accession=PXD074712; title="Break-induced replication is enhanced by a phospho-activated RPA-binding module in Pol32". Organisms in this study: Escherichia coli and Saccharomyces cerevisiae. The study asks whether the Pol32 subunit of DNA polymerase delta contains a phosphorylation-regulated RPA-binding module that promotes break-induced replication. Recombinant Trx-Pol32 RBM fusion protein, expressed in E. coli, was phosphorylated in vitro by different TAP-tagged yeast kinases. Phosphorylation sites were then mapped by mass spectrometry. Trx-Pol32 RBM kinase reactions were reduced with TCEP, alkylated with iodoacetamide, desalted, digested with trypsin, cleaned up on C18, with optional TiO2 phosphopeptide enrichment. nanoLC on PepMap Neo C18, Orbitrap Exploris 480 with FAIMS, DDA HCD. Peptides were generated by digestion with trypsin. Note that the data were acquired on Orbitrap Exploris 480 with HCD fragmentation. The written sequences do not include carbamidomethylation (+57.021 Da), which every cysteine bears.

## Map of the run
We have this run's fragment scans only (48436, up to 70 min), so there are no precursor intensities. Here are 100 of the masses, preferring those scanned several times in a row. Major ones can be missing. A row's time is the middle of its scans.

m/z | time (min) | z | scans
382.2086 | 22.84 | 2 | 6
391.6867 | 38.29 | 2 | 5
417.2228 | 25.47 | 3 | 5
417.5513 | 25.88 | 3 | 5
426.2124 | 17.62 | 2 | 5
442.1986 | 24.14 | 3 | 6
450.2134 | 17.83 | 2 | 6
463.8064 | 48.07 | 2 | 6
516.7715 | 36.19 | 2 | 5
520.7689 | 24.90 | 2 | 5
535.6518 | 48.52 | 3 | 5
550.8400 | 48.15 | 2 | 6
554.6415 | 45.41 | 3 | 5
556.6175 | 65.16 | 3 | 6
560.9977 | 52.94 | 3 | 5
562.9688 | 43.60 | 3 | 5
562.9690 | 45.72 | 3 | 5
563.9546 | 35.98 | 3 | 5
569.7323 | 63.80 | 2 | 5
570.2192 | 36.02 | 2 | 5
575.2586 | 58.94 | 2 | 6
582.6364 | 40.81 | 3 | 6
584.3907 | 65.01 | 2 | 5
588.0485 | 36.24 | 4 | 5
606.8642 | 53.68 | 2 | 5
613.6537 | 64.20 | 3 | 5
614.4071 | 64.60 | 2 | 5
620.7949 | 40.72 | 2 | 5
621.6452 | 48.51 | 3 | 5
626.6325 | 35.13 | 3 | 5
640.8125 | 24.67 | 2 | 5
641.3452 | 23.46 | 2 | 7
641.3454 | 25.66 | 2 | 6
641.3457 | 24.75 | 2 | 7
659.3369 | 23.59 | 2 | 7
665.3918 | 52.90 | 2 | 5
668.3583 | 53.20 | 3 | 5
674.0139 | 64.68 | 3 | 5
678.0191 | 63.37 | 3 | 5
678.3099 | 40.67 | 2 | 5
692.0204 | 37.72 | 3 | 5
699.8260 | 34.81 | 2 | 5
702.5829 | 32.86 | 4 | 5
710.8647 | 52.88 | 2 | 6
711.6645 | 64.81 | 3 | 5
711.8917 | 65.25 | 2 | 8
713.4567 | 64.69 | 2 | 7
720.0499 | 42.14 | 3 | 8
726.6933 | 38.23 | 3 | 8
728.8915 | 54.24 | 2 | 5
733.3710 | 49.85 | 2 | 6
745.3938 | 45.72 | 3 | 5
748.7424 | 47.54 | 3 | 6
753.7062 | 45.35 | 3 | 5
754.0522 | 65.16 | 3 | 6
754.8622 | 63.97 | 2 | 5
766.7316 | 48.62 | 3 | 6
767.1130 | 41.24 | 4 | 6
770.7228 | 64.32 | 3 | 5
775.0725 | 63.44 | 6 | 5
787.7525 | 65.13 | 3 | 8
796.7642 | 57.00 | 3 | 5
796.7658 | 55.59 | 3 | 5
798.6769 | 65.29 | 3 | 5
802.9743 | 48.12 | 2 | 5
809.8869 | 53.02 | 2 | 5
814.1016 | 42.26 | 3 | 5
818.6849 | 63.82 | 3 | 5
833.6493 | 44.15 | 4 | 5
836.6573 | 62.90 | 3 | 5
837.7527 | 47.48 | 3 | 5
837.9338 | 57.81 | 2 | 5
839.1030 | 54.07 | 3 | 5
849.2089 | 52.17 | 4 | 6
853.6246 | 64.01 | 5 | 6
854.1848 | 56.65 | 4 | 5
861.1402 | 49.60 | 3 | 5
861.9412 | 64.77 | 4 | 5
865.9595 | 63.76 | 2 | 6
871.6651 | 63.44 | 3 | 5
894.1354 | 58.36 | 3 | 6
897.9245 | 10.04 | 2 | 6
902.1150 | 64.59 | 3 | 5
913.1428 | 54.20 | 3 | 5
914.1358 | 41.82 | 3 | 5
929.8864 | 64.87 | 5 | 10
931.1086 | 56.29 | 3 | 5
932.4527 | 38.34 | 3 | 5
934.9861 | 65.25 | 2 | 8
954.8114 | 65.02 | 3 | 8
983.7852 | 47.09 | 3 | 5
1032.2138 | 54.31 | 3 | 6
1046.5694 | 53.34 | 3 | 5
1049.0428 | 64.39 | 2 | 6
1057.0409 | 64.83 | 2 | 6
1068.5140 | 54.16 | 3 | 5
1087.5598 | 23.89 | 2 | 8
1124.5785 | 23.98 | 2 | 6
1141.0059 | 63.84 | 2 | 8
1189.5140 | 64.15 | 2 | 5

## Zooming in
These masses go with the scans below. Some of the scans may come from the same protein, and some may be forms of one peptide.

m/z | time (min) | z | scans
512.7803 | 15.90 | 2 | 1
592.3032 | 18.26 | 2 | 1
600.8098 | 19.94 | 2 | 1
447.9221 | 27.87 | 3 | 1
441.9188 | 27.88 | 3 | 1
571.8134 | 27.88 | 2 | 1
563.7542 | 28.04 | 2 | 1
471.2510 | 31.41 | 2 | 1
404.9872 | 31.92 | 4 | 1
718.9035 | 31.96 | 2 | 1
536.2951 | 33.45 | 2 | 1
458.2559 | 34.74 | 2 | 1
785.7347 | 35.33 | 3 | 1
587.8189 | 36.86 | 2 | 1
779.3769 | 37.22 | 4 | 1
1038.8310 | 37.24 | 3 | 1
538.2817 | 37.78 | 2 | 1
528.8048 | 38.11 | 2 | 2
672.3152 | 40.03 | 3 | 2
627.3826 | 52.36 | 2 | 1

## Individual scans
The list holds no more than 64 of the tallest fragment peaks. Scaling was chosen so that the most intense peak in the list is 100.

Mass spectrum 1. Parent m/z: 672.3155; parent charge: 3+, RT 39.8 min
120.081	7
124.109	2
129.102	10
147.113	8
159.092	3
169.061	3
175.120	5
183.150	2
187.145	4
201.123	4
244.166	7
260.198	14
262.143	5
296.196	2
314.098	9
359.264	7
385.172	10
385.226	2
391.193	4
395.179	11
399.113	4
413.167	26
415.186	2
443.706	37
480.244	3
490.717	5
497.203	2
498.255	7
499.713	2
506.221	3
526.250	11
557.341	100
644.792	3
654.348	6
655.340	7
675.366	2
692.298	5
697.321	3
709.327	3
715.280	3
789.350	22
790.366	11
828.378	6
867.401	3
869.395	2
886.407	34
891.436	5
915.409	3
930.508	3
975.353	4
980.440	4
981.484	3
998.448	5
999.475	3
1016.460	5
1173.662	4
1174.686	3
Potential peptides: {"MPYAHDISTLPPWDESR": "99%"}
Identified fragments: immonium W (159.092), y1 (175.120), y3 (391.193), y6^2 (395.179), y7^2 (443.706), y4 (506.221), y5 (692.298), b6 (715.280), y6 (789.350), b7 (828.378), y7-NH3 (869.395), y7 (886.407), b8 (915.409), y8-H2O (981.484), b9-H2O (998.448), y8 (999.475), b9 (1016.460)

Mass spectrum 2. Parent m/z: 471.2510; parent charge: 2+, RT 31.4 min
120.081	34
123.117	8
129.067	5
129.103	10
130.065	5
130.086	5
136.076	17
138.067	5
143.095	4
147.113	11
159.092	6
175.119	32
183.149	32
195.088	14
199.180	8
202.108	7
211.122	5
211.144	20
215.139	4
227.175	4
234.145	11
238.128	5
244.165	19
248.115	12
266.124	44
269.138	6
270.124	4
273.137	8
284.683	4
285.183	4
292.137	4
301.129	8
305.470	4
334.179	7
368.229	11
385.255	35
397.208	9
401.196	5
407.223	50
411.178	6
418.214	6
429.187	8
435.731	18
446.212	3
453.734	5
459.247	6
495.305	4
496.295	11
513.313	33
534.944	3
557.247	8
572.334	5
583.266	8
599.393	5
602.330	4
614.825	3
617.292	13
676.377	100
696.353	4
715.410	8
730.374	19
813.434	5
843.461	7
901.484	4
Potential peptides: {"AGHYQPLR": "99%"}
Identified fragments: b2 (129.067), immonium Y (136.076), y1 (175.119), int(PL-CO) (183.149), int(GH) (195.088), int(PL) (211.144), a3 (238.128), b3-H2O (248.115), b3 (266.124), b5-H2O^2 (270.124), int(HY-CO) (273.137), int(HY) (301.129), y3-NH3 (368.229), y3 (385.255), y6^2 (407.223), b4-H2O (411.178), b4 (429.187), y7^2 (435.731), y4-H2O (495.305), y4 (513.313), b5 (557.247), y5 (676.377), y6 (813.434)

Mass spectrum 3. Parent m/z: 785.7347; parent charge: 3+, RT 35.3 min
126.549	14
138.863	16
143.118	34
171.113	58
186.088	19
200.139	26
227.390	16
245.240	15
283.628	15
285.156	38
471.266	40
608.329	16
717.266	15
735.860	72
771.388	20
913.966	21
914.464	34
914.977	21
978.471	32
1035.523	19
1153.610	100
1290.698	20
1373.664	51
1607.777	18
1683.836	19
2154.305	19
Potential peptides: {"VANLEFNQFHPTALYHPQAR isolated at M+2": "90%"}
Identified fragments: a2 (143.118), b2 (171.113), int(AN) (186.088), b3 (285.156), y4 (471.266), y5 (608.329), y6 (771.388), y15^2 (913.966), y15^2 13C (914.464), y16^2 (978.471), y10 (1153.610)

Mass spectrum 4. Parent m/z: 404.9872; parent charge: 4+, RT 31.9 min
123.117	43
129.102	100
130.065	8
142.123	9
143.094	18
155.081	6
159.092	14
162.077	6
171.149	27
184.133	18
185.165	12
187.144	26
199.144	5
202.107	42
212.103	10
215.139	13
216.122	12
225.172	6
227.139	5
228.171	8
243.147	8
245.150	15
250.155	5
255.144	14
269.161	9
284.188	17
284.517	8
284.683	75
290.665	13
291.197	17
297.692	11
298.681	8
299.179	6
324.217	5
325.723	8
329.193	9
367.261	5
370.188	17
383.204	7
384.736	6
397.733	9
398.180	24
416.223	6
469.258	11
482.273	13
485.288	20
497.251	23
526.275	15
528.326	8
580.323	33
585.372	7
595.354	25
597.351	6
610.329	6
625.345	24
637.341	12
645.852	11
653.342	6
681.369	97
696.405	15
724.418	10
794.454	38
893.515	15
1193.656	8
Potential peptides: {"VVKPGGWVITAT(-h2o)PGPR": "85%"}
Identified fragments: immonium W (159.092), a2 (171.149), b2 (199.144), int(PGG) (212.103), y5^2 (255.144), y6^2 (290.665), y3 (329.193), y8^2 (397.733), int(PGGW) (398.180), int(PGGWV) (497.251), y6 (580.323), y13-NH3^2 (637.341), y13^2 (645.852), y7 (681.369), b7 (724.418), y8 (794.454), y9 (893.515), y12 (1193.656)

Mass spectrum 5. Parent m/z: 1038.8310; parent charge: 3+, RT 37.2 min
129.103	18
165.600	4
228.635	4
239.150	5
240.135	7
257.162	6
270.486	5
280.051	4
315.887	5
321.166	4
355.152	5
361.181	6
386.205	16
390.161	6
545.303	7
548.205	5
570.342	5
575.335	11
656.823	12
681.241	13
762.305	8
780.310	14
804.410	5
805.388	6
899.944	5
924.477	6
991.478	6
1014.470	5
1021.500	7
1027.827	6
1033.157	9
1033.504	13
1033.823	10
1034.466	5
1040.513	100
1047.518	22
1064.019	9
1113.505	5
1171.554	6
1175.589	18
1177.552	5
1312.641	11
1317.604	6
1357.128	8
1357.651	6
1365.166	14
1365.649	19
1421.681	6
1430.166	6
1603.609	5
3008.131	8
Potential peptides: {"KQEPYENVTLDVEEQHQGSVMQALGER": "90%"}
Identified fragments: y4-H2O^2 (228.635), b2-H2O (239.150), b2-NH3 (240.135), b2 (257.162), y3 (361.181), b3 (386.205), y5 (545.303), y12^2 (656.823), y7 (804.410), prec-NH3^3 (1033.157), b17^2 (1034.466), y10 (1047.518), y19^2 (1064.019), y11 (1175.589), y12 (1312.641), y24^2 (1365.166)

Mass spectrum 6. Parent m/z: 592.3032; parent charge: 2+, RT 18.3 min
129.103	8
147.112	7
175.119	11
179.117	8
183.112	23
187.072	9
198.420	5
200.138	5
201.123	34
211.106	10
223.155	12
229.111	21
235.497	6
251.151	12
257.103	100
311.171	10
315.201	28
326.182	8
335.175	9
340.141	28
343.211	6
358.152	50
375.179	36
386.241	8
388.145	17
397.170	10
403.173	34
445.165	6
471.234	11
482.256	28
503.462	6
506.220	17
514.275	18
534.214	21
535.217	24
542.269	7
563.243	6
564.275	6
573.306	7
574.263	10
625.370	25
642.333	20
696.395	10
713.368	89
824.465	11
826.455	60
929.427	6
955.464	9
Potential peptides: {"GYHLAQGNPAR": "99%"}
Identified fragments: y1 (175.119), y3-NH3 (326.182), b3-H2O (340.141), y3 (343.211), b3 (358.152), b4 (471.234), y9^2 (482.256), y5 (514.275), b5 (542.269), y6 (642.333), y7 (713.368), y8 (826.455)

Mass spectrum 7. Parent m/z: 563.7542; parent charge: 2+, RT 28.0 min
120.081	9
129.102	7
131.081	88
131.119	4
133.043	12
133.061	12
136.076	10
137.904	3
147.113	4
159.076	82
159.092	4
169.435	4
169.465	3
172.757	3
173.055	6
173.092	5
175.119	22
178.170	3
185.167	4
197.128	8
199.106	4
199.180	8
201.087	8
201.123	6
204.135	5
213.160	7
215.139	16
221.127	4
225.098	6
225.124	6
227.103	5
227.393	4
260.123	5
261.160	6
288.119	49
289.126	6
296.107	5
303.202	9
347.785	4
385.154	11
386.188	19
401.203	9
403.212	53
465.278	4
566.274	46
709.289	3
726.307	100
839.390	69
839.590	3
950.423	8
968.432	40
Potential peptides: {"SAELCYPMR": "99%"}
Identified fragments: a2 (131.081), immonium C(cam) (133.043), immonium Y (136.076), b2 (159.076), int(AE-CO) (173.092), y1 (175.119), int(AE) (201.087), a3 (260.123), b3 (288.119), y3-NH3 (386.188), b4 (401.203), y3 (403.212), y4 (566.274), y5 (726.307), y6 (839.390), y7-H2O (950.423), y7 (968.432)

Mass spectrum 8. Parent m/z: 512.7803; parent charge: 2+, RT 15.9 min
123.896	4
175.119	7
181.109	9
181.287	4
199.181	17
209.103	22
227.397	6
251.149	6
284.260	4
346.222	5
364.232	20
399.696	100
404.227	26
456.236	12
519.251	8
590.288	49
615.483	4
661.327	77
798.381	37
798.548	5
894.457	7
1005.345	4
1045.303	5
Potential peptides: {"ILHAADATGR": "99%"}
Identified fragments: y1 (175.119), int(HA-CO) (181.109), a2 (199.181), int(HA) (209.103), int(LH) (251.149), b3-H2O (346.222), b3 (364.232), y8^2 (399.696), y4 (404.227), y9^2 (456.236), y5 (519.251), y6 (590.288), y7 (661.327), y8 (798.381)

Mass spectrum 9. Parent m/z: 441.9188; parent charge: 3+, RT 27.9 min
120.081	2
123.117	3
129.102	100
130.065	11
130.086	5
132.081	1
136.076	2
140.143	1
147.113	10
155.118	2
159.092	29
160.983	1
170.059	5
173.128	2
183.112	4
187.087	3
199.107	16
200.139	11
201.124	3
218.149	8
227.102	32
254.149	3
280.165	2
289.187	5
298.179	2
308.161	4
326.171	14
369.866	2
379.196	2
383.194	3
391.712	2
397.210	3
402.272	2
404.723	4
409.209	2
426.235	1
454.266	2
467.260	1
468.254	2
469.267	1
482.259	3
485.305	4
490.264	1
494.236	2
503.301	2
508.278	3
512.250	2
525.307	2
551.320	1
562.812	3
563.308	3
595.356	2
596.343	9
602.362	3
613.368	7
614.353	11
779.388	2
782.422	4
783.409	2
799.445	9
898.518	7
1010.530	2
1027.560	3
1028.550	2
Potential peptides: {"AKPEVWQT(-h2o)LAAK": "90%"}
Identified fragments: y1-H2O (129.102), y1-NH3 (130.086), y1 (147.113), immonium W (159.092), b2-NH3 (183.112), b2 (200.139), y2-NH3 (201.124), y2 (218.149), b5-H2O^2 (254.149), b3-NH3 (280.165), y3 (289.187), y6-H2O^2 (298.179), int(PEV-H2O) (308.161), int(PEV) (326.171), y7-NH3^2 (391.712), y4 (402.272), b4-NH3 (409.209), b4 (426.235), int(KPEV) (454.266), y5 (485.305), b5-NH3 (508.278), int(PEVW) (512.250), b5 (525.307), y10^2 (562.812), y10^2 13C (563.308), y6-H2O (595.356), y6-NH3 (596.343), y6 (613.368), y7-NH3 (782.422), y7 (799.445), y8 (898.518), y9-NH3 (1010.530), y9 (1027.560)

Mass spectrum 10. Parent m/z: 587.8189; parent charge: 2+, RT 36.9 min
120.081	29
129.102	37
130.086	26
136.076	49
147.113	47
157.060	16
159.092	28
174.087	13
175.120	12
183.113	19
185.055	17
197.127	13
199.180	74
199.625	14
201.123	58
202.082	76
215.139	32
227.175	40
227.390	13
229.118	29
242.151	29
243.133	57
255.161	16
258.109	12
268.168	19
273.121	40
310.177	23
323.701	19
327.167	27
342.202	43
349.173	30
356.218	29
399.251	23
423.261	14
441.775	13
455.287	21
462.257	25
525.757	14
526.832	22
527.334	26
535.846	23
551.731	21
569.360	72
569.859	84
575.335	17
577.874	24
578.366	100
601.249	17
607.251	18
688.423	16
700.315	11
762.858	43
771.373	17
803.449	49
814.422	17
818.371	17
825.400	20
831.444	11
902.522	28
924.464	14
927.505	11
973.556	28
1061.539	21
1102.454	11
Potential peptides: {"SNAVDLIISDK": "99%"}
Identified fragments: y1-H2O (129.102), y1-NH3 (130.086), y1 (147.113), a2 (174.087), b2-NH3 (185.055), b2 (202.082), b3 (273.121), int(DLI) (342.202), y3 (349.173), y4 (462.257), y5 (575.335), y6 (688.423), y7 (803.449), y8 (902.522), y9 (973.556)
Likely also present: ILEVLQEPDNHHVSAEDLYK [z=4] - b2 (227.175), y2 (310.177), b3 (356.218), y3 (423.261), b4 (455.287), y7 (825.400), y8 (924.464)

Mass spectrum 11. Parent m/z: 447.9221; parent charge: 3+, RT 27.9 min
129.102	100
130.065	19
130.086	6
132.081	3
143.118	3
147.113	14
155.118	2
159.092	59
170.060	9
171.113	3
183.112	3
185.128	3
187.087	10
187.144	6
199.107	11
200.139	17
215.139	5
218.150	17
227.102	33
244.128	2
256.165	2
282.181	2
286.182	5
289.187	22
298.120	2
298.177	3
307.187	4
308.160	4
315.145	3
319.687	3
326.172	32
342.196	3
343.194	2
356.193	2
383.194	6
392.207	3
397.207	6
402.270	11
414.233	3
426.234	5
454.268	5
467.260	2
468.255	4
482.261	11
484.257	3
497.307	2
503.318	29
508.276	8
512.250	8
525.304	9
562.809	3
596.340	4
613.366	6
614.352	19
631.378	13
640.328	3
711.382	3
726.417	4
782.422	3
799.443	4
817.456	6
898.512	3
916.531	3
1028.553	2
Against scan 9, this peptide measures about 18.01 Da heavier. The peaks in common include that scan's b2, b4, b5, y1, y2, y3 and y4. Shifted by that mass: scan 9's y5 to 503.318, y6 to 631.378, y7 to 817.456, y8 to 916.531.
Potential peptides: {"AKPEVWQTLAAK": "99%"}
Identified fragments: y1-H2O (129.102), y1-NH3 (130.086), y1 (147.113), immonium W (159.092), b2-NH3 (183.112), int(LA) (185.128), int(TL-CO) (187.144), int(PE-CO) (199.107), b2 (200.139), int(TL) (215.139), y2 (218.150), int(PE) (227.102), int(LAA) (256.165), y3 (289.187), y6-H2O^2 (307.187), int(PEV-H2O) (308.160), int(WQ) (315.145), int(PEV) (326.172), b6^2 (356.193), y4 (402.270), int(QTLA) (414.233), b4 (426.234), int(KPEV) (454.268), a5 (497.307), y5 (503.318), b5-NH3 (508.276), int(PEVW) (512.250), b5 (525.304), b10^2 (562.809), y6-H2O (613.366), y6-NH3 (614.352), y6 (631.378), b6 (711.382), y7-H2O (799.443), y7 (817.456), y8-H2O (898.512), y8 (916.531)

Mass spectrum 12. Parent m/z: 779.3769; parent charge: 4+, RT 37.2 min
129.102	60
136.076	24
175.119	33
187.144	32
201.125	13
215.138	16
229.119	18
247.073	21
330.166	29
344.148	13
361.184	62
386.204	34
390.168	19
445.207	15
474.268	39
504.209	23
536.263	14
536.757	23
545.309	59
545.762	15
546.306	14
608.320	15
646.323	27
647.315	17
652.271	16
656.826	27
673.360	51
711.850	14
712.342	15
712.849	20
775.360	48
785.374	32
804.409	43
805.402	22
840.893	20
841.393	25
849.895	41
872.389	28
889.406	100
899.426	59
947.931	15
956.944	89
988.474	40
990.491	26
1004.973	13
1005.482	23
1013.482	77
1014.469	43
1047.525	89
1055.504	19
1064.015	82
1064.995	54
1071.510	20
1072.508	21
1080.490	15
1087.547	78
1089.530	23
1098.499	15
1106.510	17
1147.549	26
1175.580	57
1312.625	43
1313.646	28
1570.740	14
Same neutral mass as scan 5, in a different charge state and at about the same time. The peaks in common include scan 5's y3, y5, y7, y10, y11, y12, y12^2 and y19^2.
Potential peptides: {"KQEPYENVTLDVEEQHQGSVMQALGER": "99%"}
Identified fragments: immonium Y (136.076), y1 (175.119), int(TL-CO) (187.144), int(VT) (201.125), int(TL) (215.138), int(LD) (229.119), int(TLD) (330.166), int(DVE) (344.148), y3 (361.184), b3 (386.204), int(EPY) (390.168), b7^2 (445.207), y4 (474.268), int(PYEN) (504.209), b9-H2O^2 (536.263), b9-NH3^2 (536.757), y5 (545.309), b5 (646.323), b16^3 (647.315), y12^2 (656.826), y6 (673.360), y13-H2O^2 (711.850), y13-NH3^2 (712.342), y13-NH3^2 13C (712.849), b6 (775.360), y14^2 (785.374), y7 (804.409), y15-H2O^2 (840.893), y15-NH3^2 (841.393), y15^2 (849.895), b7-NH3 (872.389), b7 (889.406), y16^2 (899.426), y17-H2O^2 (947.931), y17^2 (956.944), b8 (988.474), y9 (990.491), y18-NH3^2 (1004.973), y18-NH3^2 13C (1005.482), y18^2 (1013.482), y10 (1047.525), y19-NH3^2 (1055.504), y19^2 (1064.015), b9-H2O (1071.510), b9-NH3 (1072.508), b9 (1089.530), b19^2 (1106.510), b20-NH3^2 (1147.549), y11 (1175.580), y12 (1312.625)

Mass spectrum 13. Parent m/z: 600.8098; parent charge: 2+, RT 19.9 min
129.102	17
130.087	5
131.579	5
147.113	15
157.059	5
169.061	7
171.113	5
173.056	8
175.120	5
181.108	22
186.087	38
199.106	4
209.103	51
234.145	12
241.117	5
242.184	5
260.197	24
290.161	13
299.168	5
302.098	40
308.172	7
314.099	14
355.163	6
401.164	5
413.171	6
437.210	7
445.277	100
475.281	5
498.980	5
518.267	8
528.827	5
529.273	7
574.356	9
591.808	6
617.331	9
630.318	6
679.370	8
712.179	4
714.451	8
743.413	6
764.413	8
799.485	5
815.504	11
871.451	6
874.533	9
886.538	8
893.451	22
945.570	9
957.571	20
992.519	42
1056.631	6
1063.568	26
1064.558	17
Potential peptides: {"HAVEFVASNAR": "99%"}
Identified fragments: y1 (175.120), a2 (181.108), b2 (209.103), b3-H2O (290.161), b3 (308.172), b4 (437.210), y5 (518.267), prec-H2O^2 (591.808), y6 (617.331), y7 (764.413), y8 (893.451), y9 (992.519), y10 (1063.568)

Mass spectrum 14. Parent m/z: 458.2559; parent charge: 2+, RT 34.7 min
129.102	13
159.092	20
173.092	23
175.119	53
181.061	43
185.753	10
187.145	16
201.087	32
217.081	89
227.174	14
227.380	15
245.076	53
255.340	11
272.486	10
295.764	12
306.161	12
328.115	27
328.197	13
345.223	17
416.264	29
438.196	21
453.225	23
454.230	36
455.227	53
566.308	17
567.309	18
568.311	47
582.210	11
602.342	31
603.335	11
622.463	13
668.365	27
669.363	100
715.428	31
Potential peptides: {"AELWAGIR": "98%"}
Identified fragments: immonium W (159.092), a2 (173.092), y1 (175.119), b2 (201.087), y3-NH3 (328.197), y3 (345.223), y4 (416.264), y5 (602.342), y6 (715.428)

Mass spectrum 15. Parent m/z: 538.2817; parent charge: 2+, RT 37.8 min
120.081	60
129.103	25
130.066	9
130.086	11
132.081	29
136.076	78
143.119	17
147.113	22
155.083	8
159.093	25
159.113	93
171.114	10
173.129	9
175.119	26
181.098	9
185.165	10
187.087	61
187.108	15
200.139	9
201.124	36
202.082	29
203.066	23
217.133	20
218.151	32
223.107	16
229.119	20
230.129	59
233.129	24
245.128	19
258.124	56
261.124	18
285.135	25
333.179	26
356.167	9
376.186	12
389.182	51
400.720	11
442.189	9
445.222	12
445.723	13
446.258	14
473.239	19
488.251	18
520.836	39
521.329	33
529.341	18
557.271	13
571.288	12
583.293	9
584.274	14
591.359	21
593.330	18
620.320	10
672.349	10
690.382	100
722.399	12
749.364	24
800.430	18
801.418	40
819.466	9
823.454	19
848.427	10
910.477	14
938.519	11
Potential peptides: {"AWQPFLDAK": "99%"}
Identified fragments: immonium F (120.081), y1-H2O (129.103), y1-NH3 (130.086), y1 (147.113), immonium W (159.093), y2-H2O (200.139), y2-NH3 (201.124), y2 (218.151), a2 (230.129), b2 (258.124), y3 (333.179), int(FLD) (376.186), y7-H2O^2 (400.720), y4 (446.258), int(PFLD) (473.239), y5 (593.330), y6 (690.382), y7-H2O (800.430), y7-NH3 (801.418)

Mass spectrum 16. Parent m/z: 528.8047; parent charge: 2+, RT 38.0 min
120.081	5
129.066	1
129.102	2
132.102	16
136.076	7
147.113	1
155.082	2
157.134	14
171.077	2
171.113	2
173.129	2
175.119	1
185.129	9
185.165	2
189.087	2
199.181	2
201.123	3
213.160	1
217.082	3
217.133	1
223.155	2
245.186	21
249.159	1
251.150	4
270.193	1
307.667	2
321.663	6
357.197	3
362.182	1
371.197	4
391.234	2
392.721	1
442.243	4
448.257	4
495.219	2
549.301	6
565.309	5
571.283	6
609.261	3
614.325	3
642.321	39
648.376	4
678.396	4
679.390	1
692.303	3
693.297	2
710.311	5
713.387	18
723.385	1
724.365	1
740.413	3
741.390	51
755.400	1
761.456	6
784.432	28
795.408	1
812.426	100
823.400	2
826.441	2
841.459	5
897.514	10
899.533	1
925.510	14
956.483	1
Potential peptides: {"LRGDEAVALL": "99%"}
Identified fragments: y1 (132.102), int(AL-CO) (157.134), int(AV) (171.113), int(AL) (185.129), y2 (245.186), b2 (270.193), b6^2 (321.663), b7^2 (371.197), b4 (442.243), b5 (571.283), a6 (614.325), b6 (642.321), b7-H2O (723.385), b7-NH3 (724.365), b7 (741.390), a8 (784.432), b8 (812.426), a9 (897.514), b9 (925.510)

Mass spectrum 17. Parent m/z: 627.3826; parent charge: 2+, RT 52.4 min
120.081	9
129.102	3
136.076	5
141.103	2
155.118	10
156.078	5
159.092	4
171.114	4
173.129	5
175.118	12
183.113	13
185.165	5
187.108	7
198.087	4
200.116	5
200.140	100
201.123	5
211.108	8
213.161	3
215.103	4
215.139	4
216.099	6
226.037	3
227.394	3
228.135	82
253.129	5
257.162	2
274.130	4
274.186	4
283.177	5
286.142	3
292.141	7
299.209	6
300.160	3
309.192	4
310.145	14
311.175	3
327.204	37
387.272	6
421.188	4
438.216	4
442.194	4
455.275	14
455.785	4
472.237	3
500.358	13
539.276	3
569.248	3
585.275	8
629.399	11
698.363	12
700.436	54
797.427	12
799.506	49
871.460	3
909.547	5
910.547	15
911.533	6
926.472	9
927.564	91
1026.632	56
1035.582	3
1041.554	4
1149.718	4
Potential peptides: {"NLVQVAELIVR": "99%"}
Identified fragments: int(VA) (171.114), y1 (175.118), int(LV-CO) (185.165), a2 (200.140), b2-NH3 (211.108), int(LV) (213.161), b2 (228.135), y2-NH3 (257.162), y2 (274.186), a3 (299.209), b3-H2O (309.192), b3 (327.204), y3 (387.272), y4 (500.358), y5 (629.399), y6 (700.436), y7 (799.506), y8-H2O (909.547), y8 (927.564), y9 (1026.632)

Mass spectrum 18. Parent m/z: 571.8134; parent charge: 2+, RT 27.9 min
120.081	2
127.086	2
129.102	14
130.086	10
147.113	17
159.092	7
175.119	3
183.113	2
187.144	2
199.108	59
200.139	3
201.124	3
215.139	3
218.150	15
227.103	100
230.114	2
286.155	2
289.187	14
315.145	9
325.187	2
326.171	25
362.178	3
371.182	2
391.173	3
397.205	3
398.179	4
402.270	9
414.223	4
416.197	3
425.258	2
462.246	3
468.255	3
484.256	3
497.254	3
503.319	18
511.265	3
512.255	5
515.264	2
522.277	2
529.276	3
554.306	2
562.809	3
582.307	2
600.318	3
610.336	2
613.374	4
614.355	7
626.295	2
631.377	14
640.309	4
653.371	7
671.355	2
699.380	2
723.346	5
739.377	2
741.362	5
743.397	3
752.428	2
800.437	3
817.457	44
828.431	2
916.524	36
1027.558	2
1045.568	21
Relative to scan 11, this peptide measures about 199.13 Da lighter. Recurring here: scan 11's y1, y2, y3, y4, y5, y6, y7 and y8. Shifted by that mass: scan 11's b4 to 227.103 (b2 here), b5 to 326.171 (b3 here), b6 to 512.255 (b4 here).
Potential peptides: {"PEVWQTLAAK": "99%"}
Identified fragments: y1-H2O (129.102), y1-NH3 (130.086), y1 (147.113), immonium W (159.092), int(TL-CO) (187.144), a2 (199.108), y2-H2O (200.139), y2-NH3 (201.124), int(TL) (215.139), y2 (218.150), b2 (227.103), int(QT) (230.114), int(VW) (286.155), y3 (289.187), int(WQ) (315.145), b3 (326.171), y4 (402.270), a4 (484.256), y5 (503.319), b4 (512.255), int(VWQT) (515.264), int(WQTL) (529.276), prec-H2O^2 (562.809), y6-NH3 (614.355), y6 (631.377), b5 (640.309), b6-H2O (723.346), b6 (741.362), y7-NH3 (800.437), y7 (817.457), y8 (916.524), y9-H2O (1027.558), y9 (1045.568)

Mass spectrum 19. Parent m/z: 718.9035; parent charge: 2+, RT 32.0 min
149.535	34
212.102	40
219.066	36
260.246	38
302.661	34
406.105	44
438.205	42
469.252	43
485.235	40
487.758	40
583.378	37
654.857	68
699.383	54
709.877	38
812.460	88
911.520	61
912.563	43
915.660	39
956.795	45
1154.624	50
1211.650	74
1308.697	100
Potential peptides: {"KPGGWVITATPGPR": "90%"}
Identified fragments: int(PGG) (212.102), y13^2 (654.857), y7 (699.383), y8 (812.460), y9 (911.520), y11 (1154.624), y12 (1211.650), y13 (1308.697)

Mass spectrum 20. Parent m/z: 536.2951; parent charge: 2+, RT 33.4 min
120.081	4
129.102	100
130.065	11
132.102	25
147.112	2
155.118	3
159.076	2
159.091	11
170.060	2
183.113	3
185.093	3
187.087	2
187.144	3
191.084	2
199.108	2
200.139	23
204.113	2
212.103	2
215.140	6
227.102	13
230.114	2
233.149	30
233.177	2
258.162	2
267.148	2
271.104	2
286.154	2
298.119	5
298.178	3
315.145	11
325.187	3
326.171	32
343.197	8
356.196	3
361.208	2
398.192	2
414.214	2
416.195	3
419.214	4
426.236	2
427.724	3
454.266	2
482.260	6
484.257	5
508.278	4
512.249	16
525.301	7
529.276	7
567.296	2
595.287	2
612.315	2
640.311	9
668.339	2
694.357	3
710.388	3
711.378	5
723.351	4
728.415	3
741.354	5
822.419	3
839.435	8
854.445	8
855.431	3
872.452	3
Relative to scan 11, this peptide measures about 270.17 Da lighter. Recurring here: scan 11's b2, b4, b5, b6 and b6^2. Moved by the same mass: that scan's y4 to 132.102 (y1 here), y5 to 233.149 (y2 here), y6 to 361.208 (y3 here).
Potential peptides: {"AKPEVWQTL": "99%"}
Identified fragments: y1 (132.102), immonium W (159.091), b2-NH3 (183.113), b2 (200.139), y2-H2O (215.140), y2 (233.149), int(PEV) (326.171), y3-H2O (343.197), b6^2 (356.196), y3 (361.208), int(VWQ) (414.214), int(WQT) (416.195), b4 (426.236), int(KPEV) (454.266), b5-NH3 (508.278), int(PEVW) (512.249), b5 (525.301), y4-H2O (529.276), int(PEVWQ) (640.311), b6-NH3 (694.357), b6 (711.378), int(PEVWQT) (741.354), b7-NH3 (822.419), b7 (839.435), y7-H2O (854.445), y7-NH3 (855.431), y7 (872.452)

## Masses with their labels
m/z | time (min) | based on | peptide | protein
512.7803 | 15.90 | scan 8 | ILHAADATGR | nadB
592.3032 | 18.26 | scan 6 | GYHLAQGNPAR | ygiF
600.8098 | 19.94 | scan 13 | HAVEFVASNAR | nadB
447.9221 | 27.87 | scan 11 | AKPEVWQTLAAK | rlmA
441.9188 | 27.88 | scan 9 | AKPEVWQT(-h2o)LAAK | rlmA
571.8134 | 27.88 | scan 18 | PEVWQTLAAK | rlmA
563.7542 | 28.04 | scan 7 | SAELCYPMR | rlmA
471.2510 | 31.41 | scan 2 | AGHYQPLR | rlmA
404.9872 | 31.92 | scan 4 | VVKPGGWVITAT(-h2o)PGPR | rlmA
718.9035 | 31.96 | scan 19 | KPGGWVITATPGPR | rlmA
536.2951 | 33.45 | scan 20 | AKPEVWQTL | rlmA
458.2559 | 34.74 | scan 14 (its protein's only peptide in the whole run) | AELWAGIR | flk (rests on one peptide)
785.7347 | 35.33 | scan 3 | VANLEFNQFHPTALYHPQAR isolated at M+2 | nadB
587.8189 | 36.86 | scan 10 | SNAVDLIISDK | nadB
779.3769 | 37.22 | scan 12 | KQEPYENVTLDVEEQHQGSVMQALGER | bipA
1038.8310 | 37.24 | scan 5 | KQEPYENVTLDVEEQHQGSVMQALGER | bipA
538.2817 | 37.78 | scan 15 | AWQPFLDAK | ygiF
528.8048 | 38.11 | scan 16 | LRGDEAVALL | rlmA
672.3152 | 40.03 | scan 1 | MPYAHDISTLPPWDESR | nadB
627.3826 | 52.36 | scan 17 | NLVQVAELIVR | nadB

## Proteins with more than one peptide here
- Scans 1, 3, 8, 10, 13 and 17: 6 peptides of L-aspartate oxidase (nadB, Q8XA23). These scans cover residues 81-91, 129-138, 160-170, 235-254, 410-426 and 492-502 of its 540 residues.
- Scans 2, 4, 7, 9, 11, 16, 18, 19 and 20: 8 peptides of 23S rRNA (guanine(745)-N(1))-methyltransferase (rlmA, P36999). These scans cover residues 64-71, 167-182, 213-231 and 240-251 of its 269 residues.
- Scans 6 and 15: 2 peptides of Inorganic triphosphatase (ygiF, P30871). These scans cover residues 195-205 and 321-329 of its 433 residues.